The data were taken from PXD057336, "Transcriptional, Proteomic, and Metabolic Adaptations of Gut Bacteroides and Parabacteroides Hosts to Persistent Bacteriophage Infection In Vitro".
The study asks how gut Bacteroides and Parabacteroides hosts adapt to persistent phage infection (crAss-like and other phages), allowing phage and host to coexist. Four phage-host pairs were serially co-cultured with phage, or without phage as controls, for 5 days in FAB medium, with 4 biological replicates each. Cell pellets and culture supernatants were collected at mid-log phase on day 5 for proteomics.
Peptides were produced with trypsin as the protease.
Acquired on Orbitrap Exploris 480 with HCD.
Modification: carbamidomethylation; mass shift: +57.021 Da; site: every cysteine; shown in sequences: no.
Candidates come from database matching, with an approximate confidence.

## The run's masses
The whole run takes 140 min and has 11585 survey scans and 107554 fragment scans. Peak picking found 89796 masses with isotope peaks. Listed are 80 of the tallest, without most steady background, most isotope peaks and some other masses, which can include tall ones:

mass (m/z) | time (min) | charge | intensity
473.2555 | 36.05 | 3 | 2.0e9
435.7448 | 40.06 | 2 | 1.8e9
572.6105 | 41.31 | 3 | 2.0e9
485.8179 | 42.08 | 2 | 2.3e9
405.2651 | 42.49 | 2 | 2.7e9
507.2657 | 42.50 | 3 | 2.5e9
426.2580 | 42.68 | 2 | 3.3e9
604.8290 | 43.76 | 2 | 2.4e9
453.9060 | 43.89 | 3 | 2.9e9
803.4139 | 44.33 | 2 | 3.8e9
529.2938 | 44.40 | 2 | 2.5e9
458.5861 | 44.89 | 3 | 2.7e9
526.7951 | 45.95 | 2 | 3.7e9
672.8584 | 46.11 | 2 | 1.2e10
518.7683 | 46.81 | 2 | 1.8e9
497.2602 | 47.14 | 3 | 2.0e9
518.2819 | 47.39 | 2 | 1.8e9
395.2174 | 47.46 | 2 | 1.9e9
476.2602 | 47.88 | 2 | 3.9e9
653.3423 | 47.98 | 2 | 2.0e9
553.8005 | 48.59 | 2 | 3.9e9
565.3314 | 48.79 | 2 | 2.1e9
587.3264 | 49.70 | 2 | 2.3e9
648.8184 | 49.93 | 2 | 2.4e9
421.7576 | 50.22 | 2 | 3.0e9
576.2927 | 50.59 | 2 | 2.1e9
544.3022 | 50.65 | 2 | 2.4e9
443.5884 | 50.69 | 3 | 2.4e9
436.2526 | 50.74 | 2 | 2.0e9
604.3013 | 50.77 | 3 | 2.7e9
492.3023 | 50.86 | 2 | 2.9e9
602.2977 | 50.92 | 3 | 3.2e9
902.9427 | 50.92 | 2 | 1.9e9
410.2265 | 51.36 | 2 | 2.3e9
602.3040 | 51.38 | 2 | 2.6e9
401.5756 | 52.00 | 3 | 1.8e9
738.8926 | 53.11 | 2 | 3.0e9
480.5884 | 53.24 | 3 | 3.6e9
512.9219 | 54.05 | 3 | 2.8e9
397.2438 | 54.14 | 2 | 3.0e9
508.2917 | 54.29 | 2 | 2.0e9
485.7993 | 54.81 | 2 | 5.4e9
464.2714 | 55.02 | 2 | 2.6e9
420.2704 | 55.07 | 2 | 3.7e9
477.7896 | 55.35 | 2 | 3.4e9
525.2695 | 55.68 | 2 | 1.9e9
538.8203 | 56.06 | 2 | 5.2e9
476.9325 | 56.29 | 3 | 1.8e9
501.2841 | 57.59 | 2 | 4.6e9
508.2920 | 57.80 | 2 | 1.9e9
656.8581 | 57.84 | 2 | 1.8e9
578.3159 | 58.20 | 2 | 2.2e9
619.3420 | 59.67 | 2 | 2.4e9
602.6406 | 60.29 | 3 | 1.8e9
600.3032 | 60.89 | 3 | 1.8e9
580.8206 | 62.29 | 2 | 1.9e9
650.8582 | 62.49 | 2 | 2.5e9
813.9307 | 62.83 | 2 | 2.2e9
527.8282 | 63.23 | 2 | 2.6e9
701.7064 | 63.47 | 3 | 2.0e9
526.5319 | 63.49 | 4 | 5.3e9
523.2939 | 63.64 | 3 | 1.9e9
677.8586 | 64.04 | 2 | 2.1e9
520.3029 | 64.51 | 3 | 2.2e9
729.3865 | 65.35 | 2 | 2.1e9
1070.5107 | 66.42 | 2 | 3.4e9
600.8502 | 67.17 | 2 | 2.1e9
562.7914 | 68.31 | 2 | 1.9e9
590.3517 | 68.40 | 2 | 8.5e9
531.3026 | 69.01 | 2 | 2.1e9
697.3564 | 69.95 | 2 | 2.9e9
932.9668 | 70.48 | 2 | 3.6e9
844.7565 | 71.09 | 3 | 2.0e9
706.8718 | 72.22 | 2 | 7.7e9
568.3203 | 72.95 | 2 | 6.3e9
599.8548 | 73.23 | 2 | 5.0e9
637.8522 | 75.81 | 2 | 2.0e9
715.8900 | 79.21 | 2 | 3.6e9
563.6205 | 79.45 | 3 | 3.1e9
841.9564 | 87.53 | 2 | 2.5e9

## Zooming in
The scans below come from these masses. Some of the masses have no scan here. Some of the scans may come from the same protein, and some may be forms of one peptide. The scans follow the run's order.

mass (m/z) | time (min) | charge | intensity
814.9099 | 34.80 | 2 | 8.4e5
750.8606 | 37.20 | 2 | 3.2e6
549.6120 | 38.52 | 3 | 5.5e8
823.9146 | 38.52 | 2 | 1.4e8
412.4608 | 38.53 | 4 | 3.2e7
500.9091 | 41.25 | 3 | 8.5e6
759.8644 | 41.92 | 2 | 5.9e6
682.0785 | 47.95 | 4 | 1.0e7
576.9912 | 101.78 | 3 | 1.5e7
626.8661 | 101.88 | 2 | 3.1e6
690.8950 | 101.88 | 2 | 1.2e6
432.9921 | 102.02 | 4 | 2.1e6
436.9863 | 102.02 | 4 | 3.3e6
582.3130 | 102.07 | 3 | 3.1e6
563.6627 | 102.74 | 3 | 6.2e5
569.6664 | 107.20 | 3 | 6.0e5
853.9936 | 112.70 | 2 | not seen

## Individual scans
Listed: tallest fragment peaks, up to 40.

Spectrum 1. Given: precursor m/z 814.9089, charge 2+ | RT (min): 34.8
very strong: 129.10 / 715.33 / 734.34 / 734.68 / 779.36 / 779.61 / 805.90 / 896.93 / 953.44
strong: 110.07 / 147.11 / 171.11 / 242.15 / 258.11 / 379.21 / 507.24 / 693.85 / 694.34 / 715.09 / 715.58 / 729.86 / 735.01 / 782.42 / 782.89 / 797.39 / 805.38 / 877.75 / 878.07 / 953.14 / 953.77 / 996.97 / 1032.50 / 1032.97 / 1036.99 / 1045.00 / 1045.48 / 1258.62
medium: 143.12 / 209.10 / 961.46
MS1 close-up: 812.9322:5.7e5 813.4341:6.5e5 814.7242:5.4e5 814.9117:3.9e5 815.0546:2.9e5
Fragment assignments: y1-H2O = 129.10, parent-H2O 2+ = 805.90, y14 2+ = 729.86, y13 2+ = 694.34, b2 = 171.11, y1 = 147.11, b3 = 242.15, y12 = 1258.62, a2 = 143.12
Top hit: GLAEDATD(-h2o)EEKAAAKK (very low, 10%); else GLAED(-h2o)ATDEEKAAAKK (very low, 10%); else GLAEDAT(-h2o)DEEKAAAKK (very low, 10%); else GLAEDATDEE(-h2o)KAAAKK (very low, 5%); else something unlisted (moderate, 65%)
Too few site-determining ions to place the modification firmly.

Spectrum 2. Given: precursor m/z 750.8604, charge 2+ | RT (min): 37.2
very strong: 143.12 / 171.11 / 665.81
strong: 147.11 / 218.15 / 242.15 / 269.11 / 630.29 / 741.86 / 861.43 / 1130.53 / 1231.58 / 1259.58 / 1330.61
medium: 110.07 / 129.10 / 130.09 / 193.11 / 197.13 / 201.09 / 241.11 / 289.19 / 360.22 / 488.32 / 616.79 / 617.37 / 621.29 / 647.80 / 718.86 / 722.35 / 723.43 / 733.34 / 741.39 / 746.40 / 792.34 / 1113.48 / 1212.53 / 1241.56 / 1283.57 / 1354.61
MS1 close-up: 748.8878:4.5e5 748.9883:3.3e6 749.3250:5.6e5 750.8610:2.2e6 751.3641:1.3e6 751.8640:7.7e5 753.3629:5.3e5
Fragment assignments: y13 2+ = 665.81, a2 = 143.12, b2 = 171.11, y12 = 1259.58, y13 = 1330.61, y11 = 1130.53, y12 2+ = 630.29, y8 = 861.43, y1 = 147.11, b3 = 242.15, y2 = 218.15, parent-H2O 2+ = 741.86, y1-H2O = 129.10, y4 = 360.22, b13 = 1283.57, y3 = 289.19, y7 = 746.40, y14 2+ = 722.35, b14 = 1354.61, internal-AE = 201.09, y1-NH3 = 130.09, y5 = 488.32, y12-H2O 2+ = 621.29, y12-H2O = 1241.56, b12 = 1212.53
Top hit: GLAED(-h2o)ATDEEKAAAK (low, 45%); else GLAEDAT(-h2o)DEEKAAAK (low, 45%)
Too few site-determining ions to place the modification firmly.

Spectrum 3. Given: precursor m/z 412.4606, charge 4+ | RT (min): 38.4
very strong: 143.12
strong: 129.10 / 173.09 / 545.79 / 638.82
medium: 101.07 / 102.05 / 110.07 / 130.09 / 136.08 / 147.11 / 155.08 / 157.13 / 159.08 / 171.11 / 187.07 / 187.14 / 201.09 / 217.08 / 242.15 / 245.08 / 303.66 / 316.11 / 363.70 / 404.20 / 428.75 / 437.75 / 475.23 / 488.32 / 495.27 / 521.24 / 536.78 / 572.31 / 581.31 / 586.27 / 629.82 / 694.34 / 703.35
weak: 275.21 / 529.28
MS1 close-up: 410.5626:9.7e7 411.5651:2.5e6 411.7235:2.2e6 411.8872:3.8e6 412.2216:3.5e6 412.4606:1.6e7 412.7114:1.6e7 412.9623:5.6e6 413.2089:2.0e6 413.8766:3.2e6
Fragment assignments: a2 = 143.12, y1-H2O = 129.10, internal-AT = 173.09, y12 2+ = 638.82, y10 2+ = 545.79, b2 = 171.11, y1 = 147.11, y9 2+ = 495.27, internal-AE = 201.09, imm E = 102.05, y11 2+ = 581.31, y12-H2O 2+ = 629.82, y1-NH3 = 130.09, internal-AT-H2O = 155.08, y13-H2O 2+ = 694.34, y5 = 488.32, y13 2+ = 703.35, internal-AED = 316.11, internal-DA = 187.07, b3 = 242.15, internal-ED = 245.08, y10-H2O 2+ = 536.78, y11-H2O 2+ = 572.31, y8-H2O 2+ = 428.75, internal-DA-CO = 159.08, internal-TD = 217.08, y8 2+ = 437.75, y2 = 275.21
Top hit: GLAEDATDEEKAAAKK (very high, 99%)

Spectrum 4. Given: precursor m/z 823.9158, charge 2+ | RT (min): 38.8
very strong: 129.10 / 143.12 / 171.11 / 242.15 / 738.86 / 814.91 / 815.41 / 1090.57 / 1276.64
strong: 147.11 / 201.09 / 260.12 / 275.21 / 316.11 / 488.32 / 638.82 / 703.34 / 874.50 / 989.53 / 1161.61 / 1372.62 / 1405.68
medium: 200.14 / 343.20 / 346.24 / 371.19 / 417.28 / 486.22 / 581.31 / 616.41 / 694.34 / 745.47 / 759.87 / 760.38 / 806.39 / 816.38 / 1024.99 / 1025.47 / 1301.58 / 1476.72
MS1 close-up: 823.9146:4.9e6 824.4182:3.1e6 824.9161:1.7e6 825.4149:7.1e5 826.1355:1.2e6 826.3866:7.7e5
The same neutral mass as scan 3, in a different charge state and at about the same time. Shared peaks include scan 3's b2, b3, y1, y2, y5, y11 2+, y12 2+ and y13 2+.
Fragment assignments: y14 2+ = 738.86, y1-H2O = 129.10, parent-H2O 2+ isotope = 815.41, y10 = 1090.57, b2 = 171.11, y12 = 1276.64, b3 = 242.15, parent-H2O 2+ = 814.91, a2 = 143.12, y11 = 1161.61, y9 = 989.53, y13 2+ = 703.34, y1 = 147.11, y2 = 275.21, y8 = 874.50, internal-AE = 201.09, b14 = 1372.62, internal-AED = 316.11, y13 = 1405.68, y12 2+ = 638.82, y5 = 488.32, y3 = 346.24, y11 2+ = 581.31, b13 = 1301.58, y4 = 417.28, b5 = 486.22, y14 = 1476.72, y6 = 616.41, b4 = 371.19, y13-H2O 2+ = 694.34, internal-KA = 200.14, a4 = 343.20
Top hit: GLAEDATDEEKAAAKK (very high, 99%)

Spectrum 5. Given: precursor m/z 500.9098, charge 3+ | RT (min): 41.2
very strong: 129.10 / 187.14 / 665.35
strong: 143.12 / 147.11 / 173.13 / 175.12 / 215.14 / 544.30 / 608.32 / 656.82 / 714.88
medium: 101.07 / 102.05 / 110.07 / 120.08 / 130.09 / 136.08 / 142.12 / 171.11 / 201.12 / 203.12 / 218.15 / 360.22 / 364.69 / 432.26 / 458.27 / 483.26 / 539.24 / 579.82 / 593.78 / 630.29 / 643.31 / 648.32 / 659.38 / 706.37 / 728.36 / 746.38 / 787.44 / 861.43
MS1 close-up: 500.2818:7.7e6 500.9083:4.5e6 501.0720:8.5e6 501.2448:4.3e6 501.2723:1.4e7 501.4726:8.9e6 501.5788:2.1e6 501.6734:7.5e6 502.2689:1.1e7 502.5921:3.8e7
Fragment assignments: y1-H2O = 129.10, a2 = 143.12, y1 = 147.11, y12 2+ = 630.29, y1-NH3 = 130.09, imm E = 102.05, b2 = 171.11, y4 = 360.22, y2-NH3 = 201.12, y2 = 218.15, y8 = 861.43, b6 = 539.24
Top hit: GLAED(-h2o)ATDEEKAAAK (very low, 35%); else GLAEDAT(-h2o)DEEKAAAK (very low, 30%); else GLAE(-h2o)DATDEEKAAAK (very low, 20%); else something unlisted (very low, 15%)
Too few site-determining ions to place the modification firmly.

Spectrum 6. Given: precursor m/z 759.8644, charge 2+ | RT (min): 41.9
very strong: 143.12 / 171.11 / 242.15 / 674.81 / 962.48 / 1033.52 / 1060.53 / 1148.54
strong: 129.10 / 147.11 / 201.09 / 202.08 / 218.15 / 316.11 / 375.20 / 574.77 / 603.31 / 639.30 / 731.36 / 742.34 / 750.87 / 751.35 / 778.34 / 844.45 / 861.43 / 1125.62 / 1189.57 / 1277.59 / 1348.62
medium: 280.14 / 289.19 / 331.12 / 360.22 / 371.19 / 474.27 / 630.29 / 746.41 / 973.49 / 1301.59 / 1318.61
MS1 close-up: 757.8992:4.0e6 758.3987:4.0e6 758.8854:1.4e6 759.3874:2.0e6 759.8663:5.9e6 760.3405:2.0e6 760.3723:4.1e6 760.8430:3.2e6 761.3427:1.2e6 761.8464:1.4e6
Compared with scan 3, this peptide measures about 128.10 Da lighter. The peaks in common include that scan's b2, b3 and y1. Moved by the same mass, divided by the ion's charge: scan 3's y5 to 360.22 (y4 here), y12 2+ to 574.77 (y11 2+ here), y13 2+ to 639.30 (y12 2+ here).
Fragment assignments: y13 2+ = 674.81, y11 = 1148.54, b2 = 171.11, y9 = 962.48, a2 = 143.12, b3 = 242.15, y10 = 1033.52, y1-H2O = 129.10, y12 = 1277.59, parent-H2O 2+ = 750.87, y14 2+ = 731.36, y8 = 861.43, y1 = 147.11, y12 2+ = 639.30, parent-NH3 2+ = 751.35, internal-AE = 201.09, y13 = 1348.62, y2 = 218.15, internal-AED = 316.11, y11 2+ = 574.77, y12-H2O 2+ = 630.29, y7 = 746.41, b4 = 371.19, y3 = 289.19, b13 = 1301.59, y4 = 360.22
Top hit: GLAEDATDEEKAAAK (very high, 99%)

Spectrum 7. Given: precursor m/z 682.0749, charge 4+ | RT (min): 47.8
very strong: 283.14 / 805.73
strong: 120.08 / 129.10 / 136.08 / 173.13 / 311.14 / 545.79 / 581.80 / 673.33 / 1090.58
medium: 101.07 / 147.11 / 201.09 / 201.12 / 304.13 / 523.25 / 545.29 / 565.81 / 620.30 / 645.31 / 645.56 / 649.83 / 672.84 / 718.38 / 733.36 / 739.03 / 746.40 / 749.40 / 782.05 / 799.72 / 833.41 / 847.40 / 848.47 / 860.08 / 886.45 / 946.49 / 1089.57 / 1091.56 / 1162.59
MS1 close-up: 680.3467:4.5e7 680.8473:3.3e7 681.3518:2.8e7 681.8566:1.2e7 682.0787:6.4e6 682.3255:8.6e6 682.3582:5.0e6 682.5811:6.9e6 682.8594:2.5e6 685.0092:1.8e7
Fragment assignments: y23 3+ = 805.73, a2 = 283.14, imm F = 120.08, imm Y = 136.08, y1-H2O = 129.10, b2 = 311.14, y22 3+ = 782.05, y1 = 147.11, y2-NH3 = 201.12, y24 3+ = 860.08, y21 3+ = 739.03, y24 4+ = 645.31, y24 4+ isotope = 645.56, y17 2+ = 886.45, internal-AE = 201.09, y7 = 746.40
Top hit: FYAEEEGKPRGLAEDATDEEKAAAK (high, 90%)
Probable co-eluting peptide: TMALLDKANTER (2+), giving b3 = 304.13, y6 = 718.38, y7 = 833.41, y8 = 946.49

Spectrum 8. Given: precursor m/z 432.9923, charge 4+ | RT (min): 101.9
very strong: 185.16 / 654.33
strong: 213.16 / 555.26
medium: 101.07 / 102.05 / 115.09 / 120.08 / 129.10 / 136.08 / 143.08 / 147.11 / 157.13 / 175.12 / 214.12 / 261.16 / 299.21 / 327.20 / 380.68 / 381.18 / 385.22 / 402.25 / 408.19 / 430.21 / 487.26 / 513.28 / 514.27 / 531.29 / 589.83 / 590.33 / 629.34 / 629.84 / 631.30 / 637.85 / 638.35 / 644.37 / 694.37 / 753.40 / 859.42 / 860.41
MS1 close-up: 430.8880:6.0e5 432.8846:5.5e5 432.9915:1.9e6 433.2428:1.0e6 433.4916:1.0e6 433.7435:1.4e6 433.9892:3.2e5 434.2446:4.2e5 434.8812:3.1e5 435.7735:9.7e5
Fragment assignments: y4 = 531.29, b3 = 214.12, y3 = 402.25, b2 = 143.08, a2 = 115.09, y1 = 175.12, imm E = 102.05, y11 2+ = 637.85, imm Q = 101.07, y4-H2O = 513.28, y5 = 644.37, b4 = 327.20, b9 = 859.42, y3-NH3 = 385.22, a4 = 299.21, y11-NH3 2+ isotope = 629.84, y11-NH3 2+ = 629.34
Top hit: AAALQPGEVLLLENLR with a sodium ion in place of a proton (+21.982 Da); the site is not settled (high, 90%)

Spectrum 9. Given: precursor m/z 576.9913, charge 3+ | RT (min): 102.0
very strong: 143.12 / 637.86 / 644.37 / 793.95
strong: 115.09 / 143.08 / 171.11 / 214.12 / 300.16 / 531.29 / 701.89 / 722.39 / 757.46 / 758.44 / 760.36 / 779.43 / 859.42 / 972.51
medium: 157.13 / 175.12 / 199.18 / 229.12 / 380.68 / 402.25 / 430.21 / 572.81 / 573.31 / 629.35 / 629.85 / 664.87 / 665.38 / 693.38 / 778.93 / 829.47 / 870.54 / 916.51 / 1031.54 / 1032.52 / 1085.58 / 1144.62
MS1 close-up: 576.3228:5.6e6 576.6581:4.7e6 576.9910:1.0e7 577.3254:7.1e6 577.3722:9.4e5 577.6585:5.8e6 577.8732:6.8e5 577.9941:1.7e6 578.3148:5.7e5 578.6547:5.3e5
Same neutral mass as scan 8, in a different charge state and at about the same time. Recurring here: that scan's b2, b3, b9, y1, y3, y4, y5 and y11 2+.
Fragment assignments: y11 2+ = 637.86, y5 = 644.37, y14 2+ = 793.95, y6 = 757.46, y13 2+ = 758.44, y4 = 531.29, b9 = 859.42, y12 2+ = 701.89, b10 = 972.51, b2 = 143.08, b8 = 760.36, b3 = 214.12, a2 = 115.09, y11-NH3 2+ isotope = 629.85, y3 = 402.25, y12-NH3 2+ = 693.38, y7 = 870.54, y15 2+ = 829.47, b11 = 1085.58, y11-NH3 2+ = 629.35, y1 = 175.12
Top hit: AAALQPGEVLLLENLR with a sodium ion in place of a proton (+21.982 Da); the site is not settled (high, 90%)

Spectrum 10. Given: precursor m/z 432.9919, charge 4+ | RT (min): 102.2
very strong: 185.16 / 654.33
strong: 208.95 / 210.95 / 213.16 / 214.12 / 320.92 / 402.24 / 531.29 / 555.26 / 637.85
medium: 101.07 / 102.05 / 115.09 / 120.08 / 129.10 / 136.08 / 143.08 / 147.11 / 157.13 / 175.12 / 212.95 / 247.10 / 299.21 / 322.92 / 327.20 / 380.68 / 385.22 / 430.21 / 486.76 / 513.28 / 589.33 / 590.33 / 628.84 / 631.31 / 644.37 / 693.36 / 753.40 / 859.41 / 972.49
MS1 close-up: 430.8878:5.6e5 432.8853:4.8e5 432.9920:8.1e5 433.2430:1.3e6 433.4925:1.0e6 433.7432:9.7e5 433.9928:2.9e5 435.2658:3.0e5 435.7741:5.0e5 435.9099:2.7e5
The same precursor as scan 8 and at about the same time. Recurring here: that scan's b2, b3, b4, y1, y3, y4, y5 and y11 2+.
Fragment assignments: y4 = 531.29, y11 2+ = 637.85, b3 = 214.12, y3 = 402.24, y1 = 175.12, b2 = 143.08, a2 = 115.09, imm E = 102.05, y4-H2O = 513.28, y5 = 644.37, imm Q = 101.07, b4 = 327.20, y12-NH3 2+ = 693.36, y10 2+ = 589.33, y11-H2O 2+ = 628.84, a4 = 299.21, y3-NH3 = 385.22
Top hit: AAALQPGEVLLLENLR + a sodium ion in place of a proton (+21.982 Da) (site open) (high, 90%)

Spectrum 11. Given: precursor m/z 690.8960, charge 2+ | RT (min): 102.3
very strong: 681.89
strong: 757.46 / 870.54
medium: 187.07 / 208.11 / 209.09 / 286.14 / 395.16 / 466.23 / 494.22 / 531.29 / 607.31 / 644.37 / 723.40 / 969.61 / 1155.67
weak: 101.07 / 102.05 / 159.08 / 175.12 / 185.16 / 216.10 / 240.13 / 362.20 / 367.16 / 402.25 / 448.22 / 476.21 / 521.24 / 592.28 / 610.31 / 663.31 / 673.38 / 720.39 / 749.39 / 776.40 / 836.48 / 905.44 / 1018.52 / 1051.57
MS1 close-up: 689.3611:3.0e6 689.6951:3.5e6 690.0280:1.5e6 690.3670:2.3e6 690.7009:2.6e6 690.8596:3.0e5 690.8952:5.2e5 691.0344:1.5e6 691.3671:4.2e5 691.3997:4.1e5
Relative to scan 10, the neutral mass is about 348.16 Da lighter. Recurring here: that scan's y1, y3, y4 and y5.
Fragment assignments: parent-H2O 2+ = 681.89, y7 = 870.54, y6 = 757.46, internal-GE = 187.07, y5 = 644.37, b4-NH3 = 395.16, b5-NH3 = 494.22, y10 = 1155.67, y8 = 969.61, b2-H2O = 208.11, y4 = 531.29, b6-NH3 = 607.31, internal-GEV = 286.14, b2-NH3 = 209.09, y3 = 402.25, y1 = 175.12, a1 = 101.07, imm E = 102.05, internal-GE-CO = 159.08, b7-NH3 = 720.39
Top hit: QPGEVLLLENLR (very high, 99%)

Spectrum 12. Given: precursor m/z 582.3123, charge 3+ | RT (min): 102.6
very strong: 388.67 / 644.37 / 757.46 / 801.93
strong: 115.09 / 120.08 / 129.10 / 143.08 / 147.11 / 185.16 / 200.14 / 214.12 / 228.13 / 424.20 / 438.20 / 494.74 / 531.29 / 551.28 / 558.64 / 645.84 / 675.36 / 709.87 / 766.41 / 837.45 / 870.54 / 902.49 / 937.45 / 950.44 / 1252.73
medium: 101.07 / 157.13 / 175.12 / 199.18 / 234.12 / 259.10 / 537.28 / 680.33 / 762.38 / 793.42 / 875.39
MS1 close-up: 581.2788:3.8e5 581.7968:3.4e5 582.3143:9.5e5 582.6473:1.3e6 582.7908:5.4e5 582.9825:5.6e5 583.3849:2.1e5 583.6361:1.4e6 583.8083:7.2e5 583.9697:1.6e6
Against scan 9, the neutral mass is about 15.96 Da heavier. The peaks in common include scan 9's b2, b3, y1, y4, y5, y6 and y7. Moved by the same mass, divided by the ion's charge: that scan's b9 to 875.39, y11 2+ to 645.84, y12 2+ to 709.87, y13 2+ to 766.41, y14 2+ to 801.93.
Fragment assignments: y5 = 644.37, y14 2+ = 801.93, y6 = 757.46, internal-NL-CO = 200.14, b2 = 143.08, y11 2+ = 645.84, a2 = 115.09, y4 = 531.29, b3 = 214.12, y13 2+ = 766.41, y15 2+ = 837.45, y15 3+ = 558.64, internal-NL = 228.13, y12 2+ = 709.87, y7 = 870.54, y1 = 175.12, imm Q = 101.07, y14-NH3 2+ = 793.42, b9 = 875.39
Top hit: AAALQPGEVLLLENLR, carrying a calcium ion in place of two protons (+37.947 Da) at an undetermined site (high, 90%)

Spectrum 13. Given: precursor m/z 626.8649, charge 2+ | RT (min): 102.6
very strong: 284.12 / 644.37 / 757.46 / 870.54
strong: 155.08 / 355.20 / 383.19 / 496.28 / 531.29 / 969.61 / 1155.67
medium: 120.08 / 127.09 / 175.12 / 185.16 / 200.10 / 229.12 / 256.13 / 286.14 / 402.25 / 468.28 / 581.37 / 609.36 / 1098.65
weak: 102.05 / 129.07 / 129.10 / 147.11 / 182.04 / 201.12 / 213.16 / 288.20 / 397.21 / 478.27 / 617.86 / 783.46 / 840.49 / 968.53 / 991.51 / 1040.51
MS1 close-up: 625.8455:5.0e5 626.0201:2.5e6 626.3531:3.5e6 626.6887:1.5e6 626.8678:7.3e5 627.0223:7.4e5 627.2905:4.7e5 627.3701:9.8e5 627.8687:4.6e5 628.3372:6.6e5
Compared with scan 11, this peptide measures about 128.06 Da lighter. The two peak together, so the shorter may have broken off the longer in the ion source. The peaks in common include that scan's y1, y3, y4, y5, y6, y7, y8 and y10.
Fragment assignments: y7 = 870.54, y6 = 757.46, b3 = 284.12, y5 = 644.37, b4 = 383.19, y10 = 1155.67, b2 = 155.08, y8 = 969.61, a4 = 355.20, b5 = 496.28, y4 = 531.29, y9 = 1098.65, a5 = 468.28, b6 = 609.36, y3 = 402.25, a3 = 256.13, a2 = 127.09, y1 = 175.12, internal-GEV = 286.14, a6 = 581.37, internal-EV = 229.12, internal-VL-CO = 185.16, imm E = 102.05, internal-VL = 213.16, b5-H2O = 478.27, parent-H2O 2+ = 617.86, internal-EV-CO = 201.12, y2 = 288.20
Top hit: PGEVLLLENLR (very high, 99%)

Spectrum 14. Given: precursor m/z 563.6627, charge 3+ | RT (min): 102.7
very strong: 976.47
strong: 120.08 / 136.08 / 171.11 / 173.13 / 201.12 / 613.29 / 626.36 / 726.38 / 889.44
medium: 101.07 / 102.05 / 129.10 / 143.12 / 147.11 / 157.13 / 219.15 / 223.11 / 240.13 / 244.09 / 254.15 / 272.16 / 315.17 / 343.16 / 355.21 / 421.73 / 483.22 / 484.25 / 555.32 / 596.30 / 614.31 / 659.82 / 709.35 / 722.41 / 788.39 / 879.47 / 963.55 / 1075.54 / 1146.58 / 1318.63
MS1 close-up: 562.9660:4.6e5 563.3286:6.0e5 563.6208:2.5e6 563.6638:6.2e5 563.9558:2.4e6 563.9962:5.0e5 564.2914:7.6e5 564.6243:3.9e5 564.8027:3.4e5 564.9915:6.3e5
Fragment assignments: imm Y = 136.08, b3-H2O 2+ = 120.08, b7 = 626.36, y1 = 147.11, y1-H2O = 129.10, imm Q = 101.07, b3-NH3 = 240.13, y6 = 722.41, b6 = 555.32, imm E = 102.05, y8 = 963.55
Top hit: KGAALNAVQIAEYLVK isolated at M+1 (moderate, 80%); else something unlisted (very low, 20%)

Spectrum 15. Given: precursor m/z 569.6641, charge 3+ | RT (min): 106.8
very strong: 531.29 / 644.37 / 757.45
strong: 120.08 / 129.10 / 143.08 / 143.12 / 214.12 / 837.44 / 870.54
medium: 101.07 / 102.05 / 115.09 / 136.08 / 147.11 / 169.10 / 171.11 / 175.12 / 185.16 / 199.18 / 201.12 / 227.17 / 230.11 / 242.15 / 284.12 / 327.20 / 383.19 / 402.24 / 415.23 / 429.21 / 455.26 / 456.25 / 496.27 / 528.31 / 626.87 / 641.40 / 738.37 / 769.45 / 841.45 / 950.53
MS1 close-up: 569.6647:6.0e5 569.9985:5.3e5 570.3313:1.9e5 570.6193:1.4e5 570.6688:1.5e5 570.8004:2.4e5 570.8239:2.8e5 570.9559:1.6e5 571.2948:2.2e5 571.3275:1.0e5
Relative to scan 10, the neutral mass is about 21.97 Da lighter. Recurring here: scan 10's b2, b3, b4, y1, y3, y4 and y5. Moved by the same mass, divided by the ion's charge: scan 10's y11 2+ to 626.87.
Fragment assignments: y5 = 644.37, y6 = 757.45, y4 = 531.29, y7 = 870.54, b9 = 837.44, b3 = 214.12, b2 = 143.08, internal-LL-CO = 199.18, b8 = 738.37, internal-PGE = 284.12, b5 = 455.26, y3 = 402.24, internal-LQ = 242.15, internal-PGEV = 383.19, a2 = 115.09, imm Q = 101.07, y1 = 175.12, b4 = 327.20, imm E = 102.05, b10 = 950.53, internal-LL = 227.17, internal-PGEVL = 496.27, y11 2+ = 626.87
Top hit: AAALQPGEVLLLENLR (very high, 99%)

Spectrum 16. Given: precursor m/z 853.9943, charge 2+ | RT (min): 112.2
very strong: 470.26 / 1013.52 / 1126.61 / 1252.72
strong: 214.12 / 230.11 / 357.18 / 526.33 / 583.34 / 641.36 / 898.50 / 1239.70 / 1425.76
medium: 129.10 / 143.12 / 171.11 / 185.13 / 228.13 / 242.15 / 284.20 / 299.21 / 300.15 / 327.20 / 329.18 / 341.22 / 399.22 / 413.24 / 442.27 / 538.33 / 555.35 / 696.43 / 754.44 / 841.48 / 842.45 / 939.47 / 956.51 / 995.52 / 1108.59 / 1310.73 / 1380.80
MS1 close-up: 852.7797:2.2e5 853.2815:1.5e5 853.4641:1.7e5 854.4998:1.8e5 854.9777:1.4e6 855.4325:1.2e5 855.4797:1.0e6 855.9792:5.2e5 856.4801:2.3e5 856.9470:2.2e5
Fragment assignments: y11 = 1252.72, b3 = 214.12, b4 = 327.20, a4 = 299.21, y12 = 1380.80
Top hit: AAALQPGEVLLLENLR (low, 60%); else something unlisted (low, 40%)

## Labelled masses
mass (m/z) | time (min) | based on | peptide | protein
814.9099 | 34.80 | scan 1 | GLAEDATD(-h2o)EEKAAAKK (only a guess) | pgk, if the peptide is right
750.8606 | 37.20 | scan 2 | GLAED(-h2o)ATDEEKAAAK (site uncertain) | pgk
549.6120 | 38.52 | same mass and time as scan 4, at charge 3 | GLAEDATDEEKAAAKK | pgk
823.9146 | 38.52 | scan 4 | GLAEDATDEEKAAAKK | pgk
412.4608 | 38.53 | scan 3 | GLAEDATDEEKAAAKK | pgk
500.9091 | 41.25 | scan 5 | GLAED(-h2o)ATDEEKAAAK (site uncertain) | pgk
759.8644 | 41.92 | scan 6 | GLAEDATDEEKAAAK | pgk
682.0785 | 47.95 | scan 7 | FYAEEEGKPRGLAEDATDEEKAAAK | pgk
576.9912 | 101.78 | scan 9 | AAALQPGEVLLLENLR + a sodium ion in place of a proton (+21.982 Da) (site open) | pgk
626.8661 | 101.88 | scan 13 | PGEVLLLENLR | pgk
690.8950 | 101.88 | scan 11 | QPGEVLLLENLR | pgk
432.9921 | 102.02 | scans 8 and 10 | AAALQPGEVLLLENLR and a sodium ion in place of a proton (+21.982 Da), position not fixed by the fragments | pgk
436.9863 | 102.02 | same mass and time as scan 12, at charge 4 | AAALQPGEVLLLENLR and a calcium ion in place of two protons (+37.947 Da), position not fixed by the fragments | pgk
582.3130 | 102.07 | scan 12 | AAALQPGEVLLLENLR with a calcium ion in place of two protons (+37.947 Da) (unlocalised) | pgk
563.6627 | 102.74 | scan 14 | KGAALNAVQIAEYLVK isolated at M+1 (uncertain) | asd, if the peptide is right
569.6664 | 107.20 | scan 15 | AAALQPGEVLLLENLR | pgk
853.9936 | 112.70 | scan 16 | AAALQPGEVLLLENLR (uncertain) | pgk, if the peptide is right

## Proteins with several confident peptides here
- Scans 2, 3, 4, 5, 6, 7, 8, 9, 10, 11, 12, 13 and 15: 6 peptides of Phosphoglycerate kinase (pgk, A0A3E4KSP8, Bacteroides intestinalis). These scans cover residues 101-142 of its 419 residues. Scans 1 and 16 may belong here too.